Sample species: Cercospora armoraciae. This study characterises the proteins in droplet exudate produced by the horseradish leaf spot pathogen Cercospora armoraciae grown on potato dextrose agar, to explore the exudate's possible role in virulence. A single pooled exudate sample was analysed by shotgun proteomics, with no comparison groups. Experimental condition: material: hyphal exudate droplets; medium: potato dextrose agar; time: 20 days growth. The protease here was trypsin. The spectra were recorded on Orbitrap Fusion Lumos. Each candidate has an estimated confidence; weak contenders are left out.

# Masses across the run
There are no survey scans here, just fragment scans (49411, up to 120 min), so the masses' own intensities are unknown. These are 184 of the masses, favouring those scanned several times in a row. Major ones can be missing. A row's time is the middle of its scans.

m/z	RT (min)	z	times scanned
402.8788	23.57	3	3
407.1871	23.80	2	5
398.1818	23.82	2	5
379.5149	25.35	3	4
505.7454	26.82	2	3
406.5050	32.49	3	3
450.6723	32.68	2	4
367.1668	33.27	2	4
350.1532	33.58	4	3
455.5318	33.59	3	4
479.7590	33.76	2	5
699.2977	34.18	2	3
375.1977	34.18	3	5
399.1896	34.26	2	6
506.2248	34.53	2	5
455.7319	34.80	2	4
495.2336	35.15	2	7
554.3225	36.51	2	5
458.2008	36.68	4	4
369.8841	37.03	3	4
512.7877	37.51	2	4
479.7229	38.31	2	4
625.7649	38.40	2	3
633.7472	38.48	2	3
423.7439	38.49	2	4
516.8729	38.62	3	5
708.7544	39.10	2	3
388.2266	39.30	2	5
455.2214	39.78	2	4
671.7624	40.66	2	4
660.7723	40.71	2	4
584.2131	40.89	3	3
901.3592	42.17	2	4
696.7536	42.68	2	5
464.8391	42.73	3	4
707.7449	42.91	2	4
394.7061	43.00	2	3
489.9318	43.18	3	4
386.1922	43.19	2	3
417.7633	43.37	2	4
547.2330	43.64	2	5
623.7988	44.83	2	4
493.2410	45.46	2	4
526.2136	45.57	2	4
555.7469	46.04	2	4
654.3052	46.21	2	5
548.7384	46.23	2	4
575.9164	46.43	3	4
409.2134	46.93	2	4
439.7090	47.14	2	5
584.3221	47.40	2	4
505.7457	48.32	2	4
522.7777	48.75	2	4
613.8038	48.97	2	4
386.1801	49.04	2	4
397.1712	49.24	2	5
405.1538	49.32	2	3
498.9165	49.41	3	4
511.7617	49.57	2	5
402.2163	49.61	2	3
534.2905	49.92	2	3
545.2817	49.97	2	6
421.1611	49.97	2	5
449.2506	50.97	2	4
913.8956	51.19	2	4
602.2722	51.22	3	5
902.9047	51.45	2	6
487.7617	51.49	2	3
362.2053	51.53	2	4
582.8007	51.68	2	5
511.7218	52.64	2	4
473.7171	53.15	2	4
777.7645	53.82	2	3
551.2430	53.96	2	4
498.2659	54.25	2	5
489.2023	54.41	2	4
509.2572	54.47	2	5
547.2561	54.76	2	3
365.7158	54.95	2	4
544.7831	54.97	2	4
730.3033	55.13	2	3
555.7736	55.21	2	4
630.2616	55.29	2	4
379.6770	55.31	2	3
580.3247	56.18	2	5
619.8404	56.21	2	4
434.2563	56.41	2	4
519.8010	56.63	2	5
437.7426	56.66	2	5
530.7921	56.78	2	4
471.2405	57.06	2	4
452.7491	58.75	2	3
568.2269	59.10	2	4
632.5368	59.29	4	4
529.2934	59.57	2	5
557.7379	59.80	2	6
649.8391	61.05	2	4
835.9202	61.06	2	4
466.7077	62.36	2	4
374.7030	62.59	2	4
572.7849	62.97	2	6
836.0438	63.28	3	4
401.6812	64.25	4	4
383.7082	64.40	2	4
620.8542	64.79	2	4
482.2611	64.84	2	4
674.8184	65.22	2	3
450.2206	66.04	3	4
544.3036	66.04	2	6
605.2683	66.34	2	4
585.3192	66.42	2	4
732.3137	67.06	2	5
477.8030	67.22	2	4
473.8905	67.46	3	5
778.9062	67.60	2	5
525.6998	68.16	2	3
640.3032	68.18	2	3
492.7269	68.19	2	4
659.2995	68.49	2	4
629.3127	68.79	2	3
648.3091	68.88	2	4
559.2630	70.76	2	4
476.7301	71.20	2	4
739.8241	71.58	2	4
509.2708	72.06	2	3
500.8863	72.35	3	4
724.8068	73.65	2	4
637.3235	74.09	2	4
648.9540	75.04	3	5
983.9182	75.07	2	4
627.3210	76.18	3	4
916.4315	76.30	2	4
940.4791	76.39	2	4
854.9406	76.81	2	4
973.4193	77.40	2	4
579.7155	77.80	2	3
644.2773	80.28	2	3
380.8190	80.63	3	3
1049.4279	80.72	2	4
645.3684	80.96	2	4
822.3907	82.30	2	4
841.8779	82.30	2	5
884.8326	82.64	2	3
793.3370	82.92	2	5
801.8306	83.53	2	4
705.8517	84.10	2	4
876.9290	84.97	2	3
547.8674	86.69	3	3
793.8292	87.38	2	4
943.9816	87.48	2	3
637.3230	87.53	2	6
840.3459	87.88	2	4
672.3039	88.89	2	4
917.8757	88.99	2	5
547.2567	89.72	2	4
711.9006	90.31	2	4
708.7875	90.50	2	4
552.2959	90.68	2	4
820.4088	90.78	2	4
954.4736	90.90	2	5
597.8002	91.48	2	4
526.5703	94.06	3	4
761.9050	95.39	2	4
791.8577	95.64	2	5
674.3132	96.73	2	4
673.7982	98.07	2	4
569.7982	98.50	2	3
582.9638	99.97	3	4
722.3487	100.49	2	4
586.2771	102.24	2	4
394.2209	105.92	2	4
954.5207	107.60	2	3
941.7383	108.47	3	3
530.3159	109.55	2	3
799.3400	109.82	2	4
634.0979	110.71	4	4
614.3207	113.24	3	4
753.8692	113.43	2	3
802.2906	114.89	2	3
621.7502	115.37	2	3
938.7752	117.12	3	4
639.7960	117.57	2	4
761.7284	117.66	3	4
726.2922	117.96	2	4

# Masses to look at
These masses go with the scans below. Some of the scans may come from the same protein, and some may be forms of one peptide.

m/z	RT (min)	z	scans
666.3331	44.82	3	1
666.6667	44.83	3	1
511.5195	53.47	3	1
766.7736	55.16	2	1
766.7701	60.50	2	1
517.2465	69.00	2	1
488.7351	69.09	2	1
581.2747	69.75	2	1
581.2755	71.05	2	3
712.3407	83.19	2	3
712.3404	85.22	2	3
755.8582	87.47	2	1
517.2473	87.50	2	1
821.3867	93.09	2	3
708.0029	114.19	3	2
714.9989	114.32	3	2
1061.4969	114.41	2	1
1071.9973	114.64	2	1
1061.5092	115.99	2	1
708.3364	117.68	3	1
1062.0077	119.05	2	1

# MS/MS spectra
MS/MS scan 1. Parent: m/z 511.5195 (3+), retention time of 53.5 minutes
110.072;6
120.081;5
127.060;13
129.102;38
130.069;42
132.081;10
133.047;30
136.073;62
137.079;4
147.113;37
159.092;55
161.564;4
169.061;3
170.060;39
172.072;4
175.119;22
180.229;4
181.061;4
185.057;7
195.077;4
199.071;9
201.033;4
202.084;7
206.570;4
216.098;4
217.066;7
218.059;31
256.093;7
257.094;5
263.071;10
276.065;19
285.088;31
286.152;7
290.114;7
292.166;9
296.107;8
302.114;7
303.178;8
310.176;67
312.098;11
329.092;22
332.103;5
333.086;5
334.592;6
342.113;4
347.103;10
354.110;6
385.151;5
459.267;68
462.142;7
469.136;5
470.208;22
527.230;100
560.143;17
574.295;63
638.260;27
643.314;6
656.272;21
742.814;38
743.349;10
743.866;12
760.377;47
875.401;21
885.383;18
Proposed peptide: WDC[Carbamidomethyl]DGN[Deamidated]QEGC[Carbamidomethyl]YK
P(correct): 70%
Other candidates: WDC[Carbamidomethyl]DGNQ[Deamidated]EGC[Carbamidomethyl]YK (15%)
From: Uncharacterized protein (CKM354_001256800, A0A9P3FM89, Cercospora kikuchii)
Matched peaks under the best match: 129.102 is y1-18 | 147.113 is y1 | 159.092 is imm. W | 292.166 is y2-18 | 302.114 is b2 | 310.176 is y2 | 329.092 is int(EGC[Carbamidomethyl]-18) | 333.086 is int(C[Carbamidomethyl]DG) | 347.103 is int(EGC[Carbamidomethyl]) | 462.142 is b3 | 470.208 is y3 | 527.230 is y4 | 638.260 is y5-18 | 656.272 is y5

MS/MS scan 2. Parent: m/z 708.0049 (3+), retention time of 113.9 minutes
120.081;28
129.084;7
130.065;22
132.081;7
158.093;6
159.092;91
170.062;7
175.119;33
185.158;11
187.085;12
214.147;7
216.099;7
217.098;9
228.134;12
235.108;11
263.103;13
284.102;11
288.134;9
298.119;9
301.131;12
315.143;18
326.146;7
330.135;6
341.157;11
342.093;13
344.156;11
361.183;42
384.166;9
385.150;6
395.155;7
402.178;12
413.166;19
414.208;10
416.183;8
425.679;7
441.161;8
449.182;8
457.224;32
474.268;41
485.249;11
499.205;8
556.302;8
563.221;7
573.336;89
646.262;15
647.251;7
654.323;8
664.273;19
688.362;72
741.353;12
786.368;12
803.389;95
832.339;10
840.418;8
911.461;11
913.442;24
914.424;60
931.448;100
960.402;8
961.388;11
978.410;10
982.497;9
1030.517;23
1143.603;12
Proposed peptide: FDWNTWQLVQDDVLGER isolated at M+1
P(correct): 99%
From: Uncharacterized protein (CKM354_001256800, A0A9P3FM89, Cercospora kikuchii)
Matched peaks: 120.081 is imm. F | 158.093 is y1-17 | 159.092 is imm. W | 175.119 is y1 | 216.099 is int(NT) | 228.134 is int(VQ) | 235.108 is a2 | 263.103 is b2 | 288.134 is int(TW) | 301.131 is int(WN) | 315.143 is int(WQ) | 344.156 is y3-17 | 361.183 is y3 | 384.166 is int(WNT-18) | 402.178 is int(WNT) | 449.182 is b3 | 457.224 is y8-18^2 | 474.268 is y4 | 563.221 is b4 | 573.336 is y5 | 646.262 is b5-18 | 647.251 is b5-17 | 664.273 is b5 | 688.362 is y6 | 786.368 is y7-17 | 803.389 is y7 | 832.339 is b6-18 | 913.442 is y8-18 | 914.424 is y8-17 | 931.448 is y8 | 960.402 is b7-18 | 961.388 is b7-17 | 978.410 is b7 | 1030.517 is y9 | 1143.603 is y10

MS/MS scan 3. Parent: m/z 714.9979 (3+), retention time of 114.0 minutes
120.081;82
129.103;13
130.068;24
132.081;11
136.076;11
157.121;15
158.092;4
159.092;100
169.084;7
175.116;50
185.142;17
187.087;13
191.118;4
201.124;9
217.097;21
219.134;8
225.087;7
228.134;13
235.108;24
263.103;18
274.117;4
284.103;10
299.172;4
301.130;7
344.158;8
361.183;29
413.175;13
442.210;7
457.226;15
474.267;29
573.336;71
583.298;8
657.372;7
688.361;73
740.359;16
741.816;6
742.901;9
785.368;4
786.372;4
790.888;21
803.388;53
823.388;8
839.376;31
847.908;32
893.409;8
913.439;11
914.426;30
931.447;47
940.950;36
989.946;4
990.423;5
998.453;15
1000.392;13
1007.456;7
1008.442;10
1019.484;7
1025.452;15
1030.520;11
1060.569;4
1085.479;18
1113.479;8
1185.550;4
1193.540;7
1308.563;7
Proposed peptide: unidentified

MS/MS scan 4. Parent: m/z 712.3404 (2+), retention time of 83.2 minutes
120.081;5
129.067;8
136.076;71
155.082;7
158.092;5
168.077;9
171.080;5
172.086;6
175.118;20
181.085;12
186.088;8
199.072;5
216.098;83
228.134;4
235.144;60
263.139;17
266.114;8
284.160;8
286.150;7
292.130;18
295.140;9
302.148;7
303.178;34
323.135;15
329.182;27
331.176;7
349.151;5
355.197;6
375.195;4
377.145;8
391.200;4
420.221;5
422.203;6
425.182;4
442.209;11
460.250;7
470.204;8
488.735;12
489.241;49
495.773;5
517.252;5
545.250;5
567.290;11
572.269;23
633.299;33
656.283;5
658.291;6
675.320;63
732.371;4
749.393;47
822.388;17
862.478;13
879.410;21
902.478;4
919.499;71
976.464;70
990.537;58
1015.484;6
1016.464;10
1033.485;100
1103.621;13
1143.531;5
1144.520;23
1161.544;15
Proposed peptide: VYQGPGFWGEQR
P(correct): 99%
From: Uncharacterized protein (CKM354_001256800, A0A9P3FM89, Cercospora kikuchii)
Matched peaks: 120.081 is imm. F | 136.076 is imm. Y | 155.082 is int(GP) | 158.092 is y1-17 | 175.118 is y1 | 186.088 is int(QG) | 235.144 is a2 | 263.139 is b2 | 286.150 is y2-17 | 292.130 is int(YQ) | 302.148 is int(PGF) | 303.178 is y2 | 349.151 is int(YQG) | 391.200 is b3 | 488.735 is y8^2 | 489.241 is y4 | 545.250 is int(PGFWG) | 572.269 is y10-18^2 | 658.291 is y5-17 | 675.320 is y5 | 822.388 is y6 | 879.410 is y7 | 976.464 is y8 | 1015.484 is y9-18 | 1016.464 is y9-17 | 1033.485 is y9 | 1143.531 is y10-18 | 1144.520 is y10-17 | 1161.544 is y10

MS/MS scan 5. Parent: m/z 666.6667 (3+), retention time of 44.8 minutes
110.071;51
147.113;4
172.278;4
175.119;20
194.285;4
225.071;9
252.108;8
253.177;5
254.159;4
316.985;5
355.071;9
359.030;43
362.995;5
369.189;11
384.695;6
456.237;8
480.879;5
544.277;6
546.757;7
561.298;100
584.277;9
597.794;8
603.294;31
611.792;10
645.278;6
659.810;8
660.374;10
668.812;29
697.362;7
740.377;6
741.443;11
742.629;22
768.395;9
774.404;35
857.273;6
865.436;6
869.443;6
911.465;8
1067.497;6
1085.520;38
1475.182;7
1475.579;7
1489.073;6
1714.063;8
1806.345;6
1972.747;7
Proposed peptide: RPDNTLATTDHNVPTTSR isolated at M+2
P(correct): 99%
From: 3-isopropylmalate dehydratase (CKM354_000694800, A0A9P3CKB5, Cercospora kikuchii)
Matched peaks: 110.071 is imm. H | 175.119 is y1 | 252.108 is int(HN) | 254.159 is b2 | 369.189 is b3 | 456.237 is y8^2 | 544.277 is y5-17 | 561.298 is y5 | 584.277 is b5 | 611.792 is b11^2 | 659.810 is b12-18^2 | 660.374 is y6 | 668.812 is b12^2 | 697.362 is b6 | 768.395 is b7 | 774.404 is y7 | 869.443 is b8 | 911.465 is y8 | 1067.497 is b10-18 | 1085.520 is b10

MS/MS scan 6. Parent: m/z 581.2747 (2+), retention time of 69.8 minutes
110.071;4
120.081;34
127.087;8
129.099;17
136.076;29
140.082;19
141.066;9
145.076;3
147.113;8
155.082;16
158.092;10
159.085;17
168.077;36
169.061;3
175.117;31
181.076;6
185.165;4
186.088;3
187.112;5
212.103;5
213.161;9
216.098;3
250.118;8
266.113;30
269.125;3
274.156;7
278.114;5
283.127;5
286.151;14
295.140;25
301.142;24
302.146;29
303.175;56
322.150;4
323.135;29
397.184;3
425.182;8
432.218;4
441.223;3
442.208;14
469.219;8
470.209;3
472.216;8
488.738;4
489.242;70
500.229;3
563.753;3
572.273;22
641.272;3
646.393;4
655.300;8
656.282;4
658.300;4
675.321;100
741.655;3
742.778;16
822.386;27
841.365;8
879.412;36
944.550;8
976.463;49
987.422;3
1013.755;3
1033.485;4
Against scan 4, this peptide measures about 262.13 Da lighter. Shared peaks include scan 4's y2, y4, y5, y6, y7, y8, y8^2 and y9.
Proposed peptide: QGPGFWGEQR
P(correct): 99%
From: Uncharacterized protein (CKM354_001256800, A0A9P3FM89, Cercospora kikuchii)
Matched peaks: 120.081 is imm. F | 127.087 is int(GP-28) | 155.082 is int(GP) | 158.092 is a2 | 168.077 is b2-18 | 169.061 is b2-17 | 175.117 is y1 | 186.088 is b2 | 212.103 is int(GPG) | 266.113 is b3-17 | 286.151 is y2-17 | 303.175 is y2 | 322.150 is b4-18 | 323.135 is b4-17 | 432.218 is y3 | 469.219 is b5-18 | 470.209 is b5-17 | 472.216 is y4-17 | 488.738 is y8^2 | 489.242 is y4 | 572.273 is p-18^2 | 655.300 is b6-18 | 656.282 is b6-17 | 658.300 is y5-17 | 675.321 is y5 | 822.386 is y6 | 841.365 is b8-18 | 879.412 is y7 | 976.463 is y8 | 987.422 is b9 | 1033.485 is y9

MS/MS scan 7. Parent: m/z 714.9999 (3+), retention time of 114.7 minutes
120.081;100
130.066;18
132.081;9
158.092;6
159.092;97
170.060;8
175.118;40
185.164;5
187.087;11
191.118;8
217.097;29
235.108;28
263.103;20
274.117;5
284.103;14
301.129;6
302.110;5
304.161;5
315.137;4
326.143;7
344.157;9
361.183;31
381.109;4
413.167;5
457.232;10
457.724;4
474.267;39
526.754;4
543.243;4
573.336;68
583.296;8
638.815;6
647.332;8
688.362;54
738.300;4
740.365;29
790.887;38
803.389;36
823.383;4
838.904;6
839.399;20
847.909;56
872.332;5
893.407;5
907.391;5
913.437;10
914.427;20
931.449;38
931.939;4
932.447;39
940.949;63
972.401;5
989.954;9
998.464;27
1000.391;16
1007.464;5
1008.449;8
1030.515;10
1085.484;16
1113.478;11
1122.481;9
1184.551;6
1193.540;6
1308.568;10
Proposed peptide: none found

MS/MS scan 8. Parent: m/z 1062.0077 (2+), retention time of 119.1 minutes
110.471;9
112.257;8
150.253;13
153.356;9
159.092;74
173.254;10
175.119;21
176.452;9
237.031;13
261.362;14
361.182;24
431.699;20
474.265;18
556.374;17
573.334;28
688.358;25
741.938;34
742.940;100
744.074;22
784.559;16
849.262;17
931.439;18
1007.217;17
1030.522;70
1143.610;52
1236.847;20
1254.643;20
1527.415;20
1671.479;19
Proposed peptide: FDWNTWQLVQDDVLGER isolated at M+2
P(correct): 98%
From: Uncharacterized protein (CKM354_001256800, A0A9P3FM89, Cercospora kikuchii)
Matched peaks: 159.092 is imm. W | 175.119 is y1 | 361.182 is y3 | 474.265 is y4 | 573.334 is y5 | 688.358 is y6 | 931.439 is y8 | 1030.522 is y9 | 1143.610 is y10 | 1254.643 is y11-17

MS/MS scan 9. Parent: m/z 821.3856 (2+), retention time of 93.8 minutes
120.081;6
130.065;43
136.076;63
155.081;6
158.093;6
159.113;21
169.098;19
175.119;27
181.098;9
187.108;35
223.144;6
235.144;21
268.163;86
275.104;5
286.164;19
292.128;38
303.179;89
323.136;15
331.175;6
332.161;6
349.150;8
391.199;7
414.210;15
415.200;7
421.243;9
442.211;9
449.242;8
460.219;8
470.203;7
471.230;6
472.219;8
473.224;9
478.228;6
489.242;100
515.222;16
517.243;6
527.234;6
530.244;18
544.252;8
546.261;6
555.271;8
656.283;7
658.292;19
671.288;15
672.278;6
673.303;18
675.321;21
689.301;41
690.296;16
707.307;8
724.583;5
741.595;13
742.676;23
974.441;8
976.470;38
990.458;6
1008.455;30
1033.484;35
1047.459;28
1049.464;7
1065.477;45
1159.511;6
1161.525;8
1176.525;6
Proposed peptide: QSVYQGPGFWGEQR isolated at M+3
P(correct): 80%
Other candidates: QSVYQ[Deamidated]GPGFWGEQR isolated at M+2 (5%)
From: Uncharacterized protein (CKM354_001256800, A0A9P3FM89, Cercospora kikuchii)
Matched peaks under the best match: 120.081 is imm. F | 136.076 is imm. Y | 158.093 is y1-17 | 175.119 is y1 | 303.179 is y2 | 349.150 is int(YQG) | 391.199 is int(VYQ) | 414.210 is y3-18 | 415.200 is y3-17 | 460.219 is b4-18 | 471.230 is y4-18 | 472.219 is y4-17 | 478.228 is b4 | 489.242 is y4 | 517.243 is y9^2 | 658.292 is y5-17 | 675.321 is y5 | 976.470 is y8 | 1033.484 is y9 | 1161.525 is y10

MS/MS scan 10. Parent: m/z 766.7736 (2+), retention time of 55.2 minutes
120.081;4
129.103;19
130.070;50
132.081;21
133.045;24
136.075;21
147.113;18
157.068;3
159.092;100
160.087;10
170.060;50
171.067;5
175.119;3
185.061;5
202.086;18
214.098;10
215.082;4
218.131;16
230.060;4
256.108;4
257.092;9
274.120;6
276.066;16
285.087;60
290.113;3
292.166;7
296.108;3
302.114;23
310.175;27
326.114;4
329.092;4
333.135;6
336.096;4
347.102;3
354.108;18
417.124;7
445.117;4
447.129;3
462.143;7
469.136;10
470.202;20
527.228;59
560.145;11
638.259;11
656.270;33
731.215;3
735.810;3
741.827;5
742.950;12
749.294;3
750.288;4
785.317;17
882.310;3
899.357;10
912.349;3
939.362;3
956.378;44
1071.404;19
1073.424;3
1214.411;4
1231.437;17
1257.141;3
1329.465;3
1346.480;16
Proposed peptide: WDC[Carbamidomethyl]DGNQ[Deamidated]EGC[Carbamidomethyl]YK
P(correct): 95%
From: Uncharacterized protein (CKM354_001256800, A0A9P3FM89, Cercospora kikuchii)
Matched peaks: 129.103 is y1-18 | 136.075 is imm. Y | 147.113 is y1 | 159.092 is imm. W | 274.120 is a2 | 276.066 is int(DC[Carbamidomethyl]) | 292.166 is y2-18 | 302.114 is b2 | 310.175 is y2 | 329.092 is int(EGC[Carbamidomethyl]-18) | 347.102 is int(EGC[Carbamidomethyl]) | 447.129 is int(C[Carbamidomethyl]DGN) | 462.143 is b3 | 470.202 is y3 | 527.228 is y4 | 638.259 is y5-18 | 656.270 is y5 | 731.215 is b6-17 | 785.317 is y6 | 899.357 is y7 | 956.378 is y8 | 1071.404 is y9 | 1214.411 is y10-17 | 1231.437 is y10

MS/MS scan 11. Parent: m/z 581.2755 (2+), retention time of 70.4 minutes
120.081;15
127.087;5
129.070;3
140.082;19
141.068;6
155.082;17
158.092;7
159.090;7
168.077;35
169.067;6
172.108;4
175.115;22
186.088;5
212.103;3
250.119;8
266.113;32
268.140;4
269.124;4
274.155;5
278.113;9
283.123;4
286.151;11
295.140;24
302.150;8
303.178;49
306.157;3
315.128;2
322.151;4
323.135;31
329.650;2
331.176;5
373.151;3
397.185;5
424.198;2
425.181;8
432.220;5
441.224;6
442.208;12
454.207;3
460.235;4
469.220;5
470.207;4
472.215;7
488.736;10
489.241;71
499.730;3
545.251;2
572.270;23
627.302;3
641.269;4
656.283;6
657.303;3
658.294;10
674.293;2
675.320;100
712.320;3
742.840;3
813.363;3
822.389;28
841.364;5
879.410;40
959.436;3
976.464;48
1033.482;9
Same precursor as scan 6. The peaks in common include scan 6's y3, y4, y5, y6, y7, y8, y8^2 and y9.
Proposed peptide: QGPGFWGEQR
P(correct): 99%
From: Uncharacterized protein (CKM354_001256800, A0A9P3FM89, Cercospora kikuchii)
Matched peaks: 120.081 is imm. F | 127.087 is int(GP-28) | 155.082 is int(GP) | 158.092 is a2 | 159.090 is imm. W | 168.077 is b2-18 | 186.088 is b2 | 212.103 is int(GPG) | 266.113 is b3-17 | 286.151 is y2-17 | 302.150 is int(PGF) | 303.178 is y2 | 315.128 is int(GEQ) | 322.151 is b4-18 | 323.135 is b4-17 | 329.650 is y5-17^2 | 373.151 is int(WGE) | 432.220 is y3 | 469.220 is b5-18 | 470.207 is b5-17 | 472.215 is y4-17 | 488.736 is y8^2 | 489.241 is y4 | 545.251 is int(PGFWG) | 572.270 is p-18^2 | 656.283 is b6-17 | 658.294 is y5-17 | 674.293 is int(PGFWGE) | 675.320 is y5 | 712.320 is b7-18 | 822.389 is y6 | 841.364 is b8-18 | 879.410 is y7 | 959.436 is y8-17 | 976.464 is y8 | 1033.482 is y9

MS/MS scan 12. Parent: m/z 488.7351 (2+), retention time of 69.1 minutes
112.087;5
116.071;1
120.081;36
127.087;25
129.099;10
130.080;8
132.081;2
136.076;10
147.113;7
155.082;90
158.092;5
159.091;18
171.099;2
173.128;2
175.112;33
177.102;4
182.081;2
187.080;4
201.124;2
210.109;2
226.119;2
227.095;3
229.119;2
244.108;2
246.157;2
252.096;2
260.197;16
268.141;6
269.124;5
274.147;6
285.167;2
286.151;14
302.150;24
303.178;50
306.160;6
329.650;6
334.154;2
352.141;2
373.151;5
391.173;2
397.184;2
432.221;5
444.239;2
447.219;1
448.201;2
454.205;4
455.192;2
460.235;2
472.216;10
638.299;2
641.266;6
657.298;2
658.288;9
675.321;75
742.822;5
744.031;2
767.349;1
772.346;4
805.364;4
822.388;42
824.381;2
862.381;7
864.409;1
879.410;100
Against scan 6, the neutral mass is about 185.08 Da lighter. Shared peaks include that scan's y2, y3, y5, y6 and y7.
Proposed peptide: PGFWGEQR
P(correct): 98%
From: Uncharacterized protein (CKM354_001256800, A0A9P3FM89, Cercospora kikuchii)
Matched peaks: 112.087 is imm. R-17 | 120.081 is imm. F | 127.087 is a2 | 155.082 is b2 | 158.092 is y1-17 | 159.091 is imm. W | 244.108 is int(WG) | 285.167 is y2-18 | 286.151 is y2-17 | 302.150 is b3 | 303.178 is y2 | 306.160 is int(FW-28) | 329.650 is y5-17^2 | 334.154 is int(FW) | 373.151 is int(WGE) | 391.173 is int(GFW) | 432.221 is y3 | 448.201 is int(GFWG) | 472.216 is y4-17 | 658.288 is y5-17 | 675.321 is y5 | 805.364 is y6-17 | 822.388 is y6 | 862.381 is y7-17 | 879.410 is y7

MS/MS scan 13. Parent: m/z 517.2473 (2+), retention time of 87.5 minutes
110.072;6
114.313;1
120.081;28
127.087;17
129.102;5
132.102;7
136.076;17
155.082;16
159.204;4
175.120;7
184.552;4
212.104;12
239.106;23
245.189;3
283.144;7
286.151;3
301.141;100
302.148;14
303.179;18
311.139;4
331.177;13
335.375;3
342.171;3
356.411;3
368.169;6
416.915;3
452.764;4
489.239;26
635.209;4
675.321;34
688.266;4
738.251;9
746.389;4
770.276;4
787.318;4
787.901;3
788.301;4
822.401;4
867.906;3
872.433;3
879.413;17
Compared with scan 12, this peptide measures about 57.02 Da heavier. The peaks in common include scan 12's y2, y5, y6 and y7. Shifted by that mass: that scan's b2 to 212.104 (b3 here), y3 to 489.239 (y4 here).
Proposed peptide: GPGFWGEQR
P(correct): 99%
From: Uncharacterized protein (CKM354_001256800, A0A9P3FM89, Cercospora kikuchii)
Matched peaks: 120.081 is imm. F | 127.087 is a2 | 155.082 is b2 | 175.120 is y1 | 212.104 is b3 | 286.151 is y2-17 | 302.148 is int(PGF) | 303.179 is y2 | 489.239 is y4 | 675.321 is y5 | 822.401 is y6 | 879.413 is y7

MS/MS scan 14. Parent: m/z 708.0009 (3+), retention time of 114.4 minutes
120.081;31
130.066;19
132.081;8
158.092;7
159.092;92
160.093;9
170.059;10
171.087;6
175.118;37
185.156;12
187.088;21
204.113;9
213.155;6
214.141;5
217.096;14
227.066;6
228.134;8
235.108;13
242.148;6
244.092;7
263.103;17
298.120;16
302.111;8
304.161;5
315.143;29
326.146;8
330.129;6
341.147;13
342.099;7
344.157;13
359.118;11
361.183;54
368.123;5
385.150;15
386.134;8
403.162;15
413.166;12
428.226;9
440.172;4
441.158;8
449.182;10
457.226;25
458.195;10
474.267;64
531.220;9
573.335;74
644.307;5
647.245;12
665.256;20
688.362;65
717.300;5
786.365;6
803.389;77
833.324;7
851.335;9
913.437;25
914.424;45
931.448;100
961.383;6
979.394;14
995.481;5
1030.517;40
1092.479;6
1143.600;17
Proposed peptide: FDWN[Deamidated]TWQLVQDDVLGER
P(correct): 95%
From: Uncharacterized protein (CKM354_001256800, A0A9P3FM89, Cercospora kikuchii)
Matched peaks: 120.081 is imm. F | 158.092 is y1-17 | 159.092 is imm. W | 160.093 is imm. W M+1 | 175.118 is y1 | 228.134 is int(VQ) | 235.108 is a2 | 242.148 is int(QL) | 244.092 is int(QD) | 263.103 is b2 | 302.111 is int(DW) | 304.161 is y2 | 315.143 is int(WQ) | 330.129 is int(DDV) | 344.157 is y3-17 | 359.118 is int(QDD) | 361.183 is y3 | 385.150 is int(WN[Deamidated]T-18) | 403.162 is int(WN[Deamidated]T) | 428.226 is int(WQL) | 449.182 is b3 | 457.226 is y8-18^2 | 474.267 is y4 | 531.220 is int(N[Deamidated]TWQ) | 573.335 is y5 | 647.245 is b5-18 | 665.256 is b5 | 688.362 is y6 | 786.365 is y7-17 | 803.389 is y7 | 833.324 is b6-18 | 851.335 is b6 | 913.437 is y8-18 | 914.424 is y8-17 | 931.448 is y8 | 961.383 is b7-18 | 979.394 is b7 | 1030.517 is y9 | 1092.479 is b8 | 1143.600 is y10

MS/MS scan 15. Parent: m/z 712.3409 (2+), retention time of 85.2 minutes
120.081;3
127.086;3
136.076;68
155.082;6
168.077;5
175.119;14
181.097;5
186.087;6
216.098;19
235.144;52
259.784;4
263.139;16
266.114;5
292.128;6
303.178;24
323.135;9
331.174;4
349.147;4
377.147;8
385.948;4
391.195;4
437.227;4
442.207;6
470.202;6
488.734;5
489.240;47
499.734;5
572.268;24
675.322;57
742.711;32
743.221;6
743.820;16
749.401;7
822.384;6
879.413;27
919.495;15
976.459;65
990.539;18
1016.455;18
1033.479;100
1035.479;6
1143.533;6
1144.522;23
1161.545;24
The same precursor as scan 4, but 2 min later. Shared peaks include that scan's y4, y5, y6, y7, y8, y8^2, y9 and y10.
Proposed peptide: VYQGPGFWGEQR
P(correct): 99%
From: Uncharacterized protein (CKM354_001256800, A0A9P3FM89, Cercospora kikuchii)
Matched peaks: 120.081 is imm. F | 127.086 is int(GP-28) | 136.076 is imm. Y | 155.082 is int(GP) | 175.119 is y1 | 186.087 is int(QG) | 235.144 is a2 | 263.139 is b2 | 292.128 is int(YQ) | 303.178 is y2 | 391.195 is b3 | 488.734 is y8^2 | 489.240 is y4 | 572.268 is y10-18^2 | 675.322 is y5 | 822.384 is y6 | 879.413 is y7 | 976.459 is y8 | 1016.455 is y9-17 | 1033.479 is y9 | 1143.533 is y10-18 | 1144.522 is y10-17 | 1161.545 is y10

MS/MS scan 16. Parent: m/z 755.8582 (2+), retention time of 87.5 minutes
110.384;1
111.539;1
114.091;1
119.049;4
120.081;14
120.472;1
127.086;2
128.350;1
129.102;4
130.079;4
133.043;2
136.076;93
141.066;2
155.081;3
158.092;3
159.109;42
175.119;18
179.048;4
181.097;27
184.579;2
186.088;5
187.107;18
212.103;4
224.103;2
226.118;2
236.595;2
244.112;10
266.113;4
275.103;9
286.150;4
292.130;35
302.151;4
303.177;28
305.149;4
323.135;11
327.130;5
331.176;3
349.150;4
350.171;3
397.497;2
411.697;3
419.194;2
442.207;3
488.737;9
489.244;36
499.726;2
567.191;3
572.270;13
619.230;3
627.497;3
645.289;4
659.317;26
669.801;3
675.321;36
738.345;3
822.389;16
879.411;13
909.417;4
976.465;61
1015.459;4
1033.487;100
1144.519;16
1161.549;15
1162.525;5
Compared with scan 15, the neutral mass is about 87.03 Da heavier. Shared peaks include that scan's y4, y5, y6, y7, y8, y8^2, y9 and y10. Moved by the same mass: scan 15's b2 to 350.171 (b3 here).
Proposed peptide: SVYQGPGFWGEQR
P(correct): 99%
From: Uncharacterized protein (CKM354_001256800, A0A9P3FM89, Cercospora kikuchii)
Matched peaks: 120.081 is imm. F | 127.086 is int(GP-28) | 136.076 is imm. Y | 155.081 is int(GP) | 158.092 is y1-17 | 175.119 is y1 | 186.088 is int(QG) | 187.107 is b2 | 212.103 is int(GPG) | 286.150 is y2-17 | 292.130 is int(YQ) | 302.151 is int(PGF) | 303.177 is y2 | 349.150 is int(YQG) | 350.171 is b3 | 411.697 is y6^2 | 488.737 is y8^2 | 489.244 is y4 | 572.270 is y10-18^2 | 675.321 is y5 | 822.389 is y6 | 879.411 is y7 | 976.465 is y8 | 1033.487 is y9 | 1144.519 is y10-17 | 1161.549 is y10

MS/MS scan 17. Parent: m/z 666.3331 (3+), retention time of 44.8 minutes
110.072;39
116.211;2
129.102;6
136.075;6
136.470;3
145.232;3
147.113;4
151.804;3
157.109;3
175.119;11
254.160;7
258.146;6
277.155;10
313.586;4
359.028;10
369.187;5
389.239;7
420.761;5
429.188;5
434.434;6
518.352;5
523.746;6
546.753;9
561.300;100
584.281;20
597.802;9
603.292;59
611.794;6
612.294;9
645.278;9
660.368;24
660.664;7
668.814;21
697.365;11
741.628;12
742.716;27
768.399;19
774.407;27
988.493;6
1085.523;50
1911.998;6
Proposed peptide: RPDNTLATTDHNVPTTSR isolated at M+1
P(correct): 99%
From: 3-isopropylmalate dehydratase (CKM354_000694800, A0A9P3CKB5, Cercospora kikuchii)
Matched peaks: 110.072 is imm. H | 157.109 is y1-18 | 175.119 is y1 | 254.160 is b2 | 369.187 is b3 | 561.300 is y5 | 584.281 is b5 | 603.292 is b11-17^2 | 611.794 is b11^2 | 612.294 is int(PDNTLA) | 660.368 is y6 | 668.814 is b12^2 | 697.365 is b6 | 768.399 is b7 | 774.407 is y7 | 1085.523 is b10

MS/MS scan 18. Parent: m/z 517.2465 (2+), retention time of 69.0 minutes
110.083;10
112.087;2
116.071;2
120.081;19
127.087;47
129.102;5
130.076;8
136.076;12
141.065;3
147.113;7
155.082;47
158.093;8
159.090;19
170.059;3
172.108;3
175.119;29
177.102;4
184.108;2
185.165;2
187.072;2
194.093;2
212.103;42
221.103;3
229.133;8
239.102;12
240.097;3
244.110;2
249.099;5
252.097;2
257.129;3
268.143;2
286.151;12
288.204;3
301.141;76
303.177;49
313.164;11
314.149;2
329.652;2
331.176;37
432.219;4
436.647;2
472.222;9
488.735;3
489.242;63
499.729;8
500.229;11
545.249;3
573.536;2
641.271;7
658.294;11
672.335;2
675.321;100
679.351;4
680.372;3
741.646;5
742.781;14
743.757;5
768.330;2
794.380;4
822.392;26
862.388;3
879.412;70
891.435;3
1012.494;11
The same precursor as scan 13, but 19 min earlier. The peaks in common include that scan's b2, b3, y1, y2, y4, y5, y6 and y7.
Proposed peptide: GPGFWGEQR
P(correct): 99%
From: Uncharacterized protein (CKM354_001256800, A0A9P3FM89, Cercospora kikuchii)
Matched peaks: 112.087 is imm. R-17 | 120.081 is imm. F | 127.087 is a2 | 155.082 is b2 | 158.093 is y1-17 | 159.090 is imm. W | 175.119 is y1 | 184.108 is a3 | 187.072 is int(GE) | 194.093 is b3-18 | 212.103 is b3 | 244.110 is int(WG) | 286.151 is y2-17 | 303.177 is y2 | 329.652 is y5-17^2 | 432.219 is y3 | 488.735 is y8^2 | 489.242 is y4 | 545.249 is b5 | 658.294 is y5-17 | 675.321 is y5 | 822.392 is y6 | 862.388 is y7-17 | 879.412 is y7

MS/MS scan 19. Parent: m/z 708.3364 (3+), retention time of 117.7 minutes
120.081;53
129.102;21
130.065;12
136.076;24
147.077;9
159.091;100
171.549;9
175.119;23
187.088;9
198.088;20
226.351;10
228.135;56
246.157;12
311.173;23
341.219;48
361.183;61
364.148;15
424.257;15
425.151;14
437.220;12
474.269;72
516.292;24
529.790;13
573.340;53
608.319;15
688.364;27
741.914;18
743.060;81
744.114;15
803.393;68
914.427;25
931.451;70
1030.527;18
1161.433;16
Proposed peptide: FDWN[Deamidated]TWQLVQDDVLGER isolated at M+1
P(correct): 60%
Other candidates: FDWNTWQ[Deamidated]LVQDDVLGER isolated at M+1 (20%); FDWNTWQLVQDDVLGER isolated at M+2 (5%)
From: Uncharacterized protein (CKM354_001256800, A0A9P3FM89, Cercospora kikuchii)
Matched peaks under the best match: 120.081 is imm. F | 159.091 is imm. W | 175.119 is y1 | 228.135 is int(VQ) | 341.219 is int(QLV) | 361.183 is y3 | 474.269 is y4 | 573.340 is y5 | 688.364 is y6 | 803.393 is y7 | 914.427 is y8-17 | 931.451 is y8 | 1030.527 is y9

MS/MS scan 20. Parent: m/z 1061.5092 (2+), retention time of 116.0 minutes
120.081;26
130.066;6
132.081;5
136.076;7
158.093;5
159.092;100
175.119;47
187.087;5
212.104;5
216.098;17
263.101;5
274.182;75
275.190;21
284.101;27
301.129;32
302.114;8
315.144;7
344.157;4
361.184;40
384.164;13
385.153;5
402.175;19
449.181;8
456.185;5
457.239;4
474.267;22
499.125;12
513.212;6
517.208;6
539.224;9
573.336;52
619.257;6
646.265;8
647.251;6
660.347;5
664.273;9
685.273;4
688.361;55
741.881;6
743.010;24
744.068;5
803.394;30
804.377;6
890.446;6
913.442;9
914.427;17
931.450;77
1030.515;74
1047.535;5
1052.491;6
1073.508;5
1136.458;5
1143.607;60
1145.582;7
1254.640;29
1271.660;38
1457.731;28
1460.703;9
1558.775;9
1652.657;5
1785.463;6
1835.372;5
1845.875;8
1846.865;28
Proposed peptide: FDWNTWQLVQDDVLGER isolated at M+1
P(correct): 99%
From: Uncharacterized protein (CKM354_001256800, A0A9P3FM89, Cercospora kikuchii)
Matched peaks: 120.081 is imm. F | 158.093 is y1-17 | 159.092 is imm. W | 175.119 is y1 | 216.098 is int(NT) | 263.101 is b2 | 301.129 is int(WN) | 302.114 is int(DW) | 315.144 is int(WQ) | 344.157 is y3-17 | 361.184 is y3 | 384.164 is int(WNT-18) | 402.175 is int(WNT) | 449.181 is b3 | 457.239 is y4-17 | 474.267 is y4 | 517.208 is int(DWNT) | 573.336 is y5 | 646.265 is b5-18 | 647.251 is b5-17 | 664.273 is b5 | 688.361 is y6 | 803.394 is y7 | 913.442 is y8-18 | 914.427 is y8-17 | 931.450 is y8 | 1030.515 is y9 | 1052.491 is p-17^2 | 1143.607 is y10 | 1254.640 is y11-17 | 1271.660 is y11 | 1457.731 is y12 | 1558.775 is y13

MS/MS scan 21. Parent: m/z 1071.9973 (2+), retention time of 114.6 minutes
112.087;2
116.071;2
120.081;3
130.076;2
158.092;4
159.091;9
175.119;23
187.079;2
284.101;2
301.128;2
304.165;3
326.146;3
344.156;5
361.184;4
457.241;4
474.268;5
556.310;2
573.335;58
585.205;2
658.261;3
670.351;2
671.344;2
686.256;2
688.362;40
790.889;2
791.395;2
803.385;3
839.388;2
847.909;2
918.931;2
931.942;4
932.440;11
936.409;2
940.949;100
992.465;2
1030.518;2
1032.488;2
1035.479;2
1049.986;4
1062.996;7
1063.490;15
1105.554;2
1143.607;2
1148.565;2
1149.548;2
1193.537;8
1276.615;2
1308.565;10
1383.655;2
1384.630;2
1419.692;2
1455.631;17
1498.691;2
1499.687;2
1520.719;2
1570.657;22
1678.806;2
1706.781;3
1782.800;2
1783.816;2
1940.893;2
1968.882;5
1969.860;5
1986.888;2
Proposed peptide: no reliable match

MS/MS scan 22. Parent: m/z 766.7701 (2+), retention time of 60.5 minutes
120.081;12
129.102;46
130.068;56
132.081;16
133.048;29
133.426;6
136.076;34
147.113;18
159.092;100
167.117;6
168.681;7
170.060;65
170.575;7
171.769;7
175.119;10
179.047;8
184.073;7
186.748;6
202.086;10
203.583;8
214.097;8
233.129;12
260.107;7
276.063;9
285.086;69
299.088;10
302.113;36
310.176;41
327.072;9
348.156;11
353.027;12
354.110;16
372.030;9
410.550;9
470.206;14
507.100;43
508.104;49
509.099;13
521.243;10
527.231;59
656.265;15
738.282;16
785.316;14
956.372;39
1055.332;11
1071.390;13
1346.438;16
The same precursor as scan 10, but 5 min later. Shared peaks include that scan's y1, y2, y3, y4, y5, y6, y8 and y9.
Proposed peptide: WDC[Carbamidomethyl]DGNQ[Deamidated]EGC[Carbamidomethyl]YK
P(correct): 75%
Other candidates: WDC[Carbamidomethyl]DGN[Deamidated]QEGC[Carbamidomethyl]YK (15%)
From: Uncharacterized protein (CKM354_001256800, A0A9P3FM89, Cercospora kikuchii)
Matched peaks under the best match: 129.102 is y1-18 | 136.076 is imm. Y | 147.113 is y1 | 159.092 is imm. W | 302.113 is b2 | 310.176 is y2 | 470.206 is y3 | 527.231 is y4 | 656.265 is y5 | 785.316 is y6 | 956.372 is y8 | 1071.390 is y9 | 1346.438 is y11

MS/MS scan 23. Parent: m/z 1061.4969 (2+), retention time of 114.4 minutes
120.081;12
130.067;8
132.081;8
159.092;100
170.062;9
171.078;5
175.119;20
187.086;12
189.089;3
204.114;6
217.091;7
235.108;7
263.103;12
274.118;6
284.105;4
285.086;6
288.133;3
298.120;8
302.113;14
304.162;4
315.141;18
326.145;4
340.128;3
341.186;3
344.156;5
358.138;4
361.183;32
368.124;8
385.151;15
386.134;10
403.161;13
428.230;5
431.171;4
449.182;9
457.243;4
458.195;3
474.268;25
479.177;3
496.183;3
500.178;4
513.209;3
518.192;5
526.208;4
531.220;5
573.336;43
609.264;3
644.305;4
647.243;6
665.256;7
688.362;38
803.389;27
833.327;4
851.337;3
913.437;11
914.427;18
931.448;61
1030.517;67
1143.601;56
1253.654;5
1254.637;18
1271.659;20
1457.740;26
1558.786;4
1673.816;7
The same neutral mass as scan 14, in a different charge state and at about the same time. Shared peaks include that scan's y3, y4, y5, y6, y7, y8, y9 and y10.
Proposed peptide: FDWN[Deamidated]TWQLVQDDVLGER
P(correct): 99%
From: Uncharacterized protein (CKM354_001256800, A0A9P3FM89, Cercospora kikuchii)
Matched peaks: 120.081 is imm. F | 159.092 is imm. W | 175.119 is y1 | 235.108 is a2 | 263.103 is b2 | 274.118 is int(DW-28) | 288.133 is int(TW) | 302.113 is int(DW) | 304.162 is y2 | 344.156 is y3-17 | 361.183 is y3 | 385.151 is int(WN[Deamidated]T-18) | 403.161 is int(WN[Deamidated]T) | 428.230 is int(WQL) | 431.171 is b3-18 | 449.182 is b3 | 457.243 is y4-17 | 474.268 is y4 | 518.192 is int(DWN[Deamidated]T) | 531.220 is int(N[Deamidated]TWQ) | 573.336 is y5 | 647.243 is b5-18 | 665.256 is b5 | 688.362 is y6 | 803.389 is y7 | 833.327 is b6-18 | 851.337 is b6 | 913.437 is y8-18 | 914.427 is y8-17 | 931.448 is y8 | 1030.517 is y9 | 1143.601 is y10 | 1253.654 is y11-18 | 1254.637 is y11-17 | 1271.659 is y11 | 1457.740 is y12 | 1558.786 is y13 | 1673.816 is y14

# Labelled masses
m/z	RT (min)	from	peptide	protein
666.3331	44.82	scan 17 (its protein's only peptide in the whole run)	RPDNTLATTDHNVPTTSR isolated at M+1	3-isopropylmalate dehydratase (A0A9P3CKB5) (rests on one peptide)
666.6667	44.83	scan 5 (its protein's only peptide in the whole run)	RPDNTLATTDHNVPTTSR isolated at M+2	3-isopropylmalate dehydratase (A0A9P3CKB5) (rests on one peptide)
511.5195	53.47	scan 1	WDC[Carbamidomethyl]DGN[Deamidated]QEGC[Carbamidomethyl]YK (uncertain)	Uncharacterized protein (A0A9P3FM89)
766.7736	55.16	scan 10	WDC[Carbamidomethyl]DGNQ[Deamidated]EGC[Carbamidomethyl]YK	Uncharacterized protein (A0A9P3FM89)
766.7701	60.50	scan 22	WDC[Carbamidomethyl]DGNQ[Deamidated]EGC[Carbamidomethyl]YK (site uncertain)	Uncharacterized protein (A0A9P3FM89)
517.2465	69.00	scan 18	GPGFWGEQR	Uncharacterized protein (A0A9P3FM89)
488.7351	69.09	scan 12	PGFWGEQR	Uncharacterized protein (A0A9P3FM89)
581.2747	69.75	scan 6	QGPGFWGEQR	Uncharacterized protein (A0A9P3FM89)
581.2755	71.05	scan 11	QGPGFWGEQR	Uncharacterized protein (A0A9P3FM89)
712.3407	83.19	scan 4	VYQGPGFWGEQR	Uncharacterized protein (A0A9P3FM89)
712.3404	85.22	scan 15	VYQGPGFWGEQR	Uncharacterized protein (A0A9P3FM89)
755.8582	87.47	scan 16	SVYQGPGFWGEQR	Uncharacterized protein (A0A9P3FM89)
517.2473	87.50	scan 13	GPGFWGEQR	Uncharacterized protein (A0A9P3FM89)
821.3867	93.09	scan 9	QSVYQGPGFWGEQR isolated at M+3 (uncertain)	Uncharacterized protein (A0A9P3FM89)
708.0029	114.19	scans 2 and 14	FDWNTWQLVQDDVLGER isolated at M+1	Uncharacterized protein (A0A9P3FM89)
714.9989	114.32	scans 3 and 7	unknown	-
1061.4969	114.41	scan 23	FDWN[Deamidated]TWQLVQDDVLGER	Uncharacterized protein (A0A9P3FM89)
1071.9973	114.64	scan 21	unknown	-
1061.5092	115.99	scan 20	FDWNTWQLVQDDVLGER isolated at M+1	Uncharacterized protein (A0A9P3FM89)
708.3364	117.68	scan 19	FDWN[Deamidated]TWQLVQDDVLGER isolated at M+1 (uncertain)	Uncharacterized protein (A0A9P3FM89)
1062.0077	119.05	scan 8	FDWNTWQLVQDDVLGER isolated at M+2	Uncharacterized protein (A0A9P3FM89)

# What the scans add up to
- Scans 1, 2, 4, 6, 8, 9, 10, 11, 12, 13, 14, 15, 16, 18, 19, 20, 22 and 23: 8 peptides of Uncharacterized protein (CKM354_001256800, A0A9P3FM89, Cercospora kikuchii). These scans cover residues 39-64 and 72-88 of its 144 residues.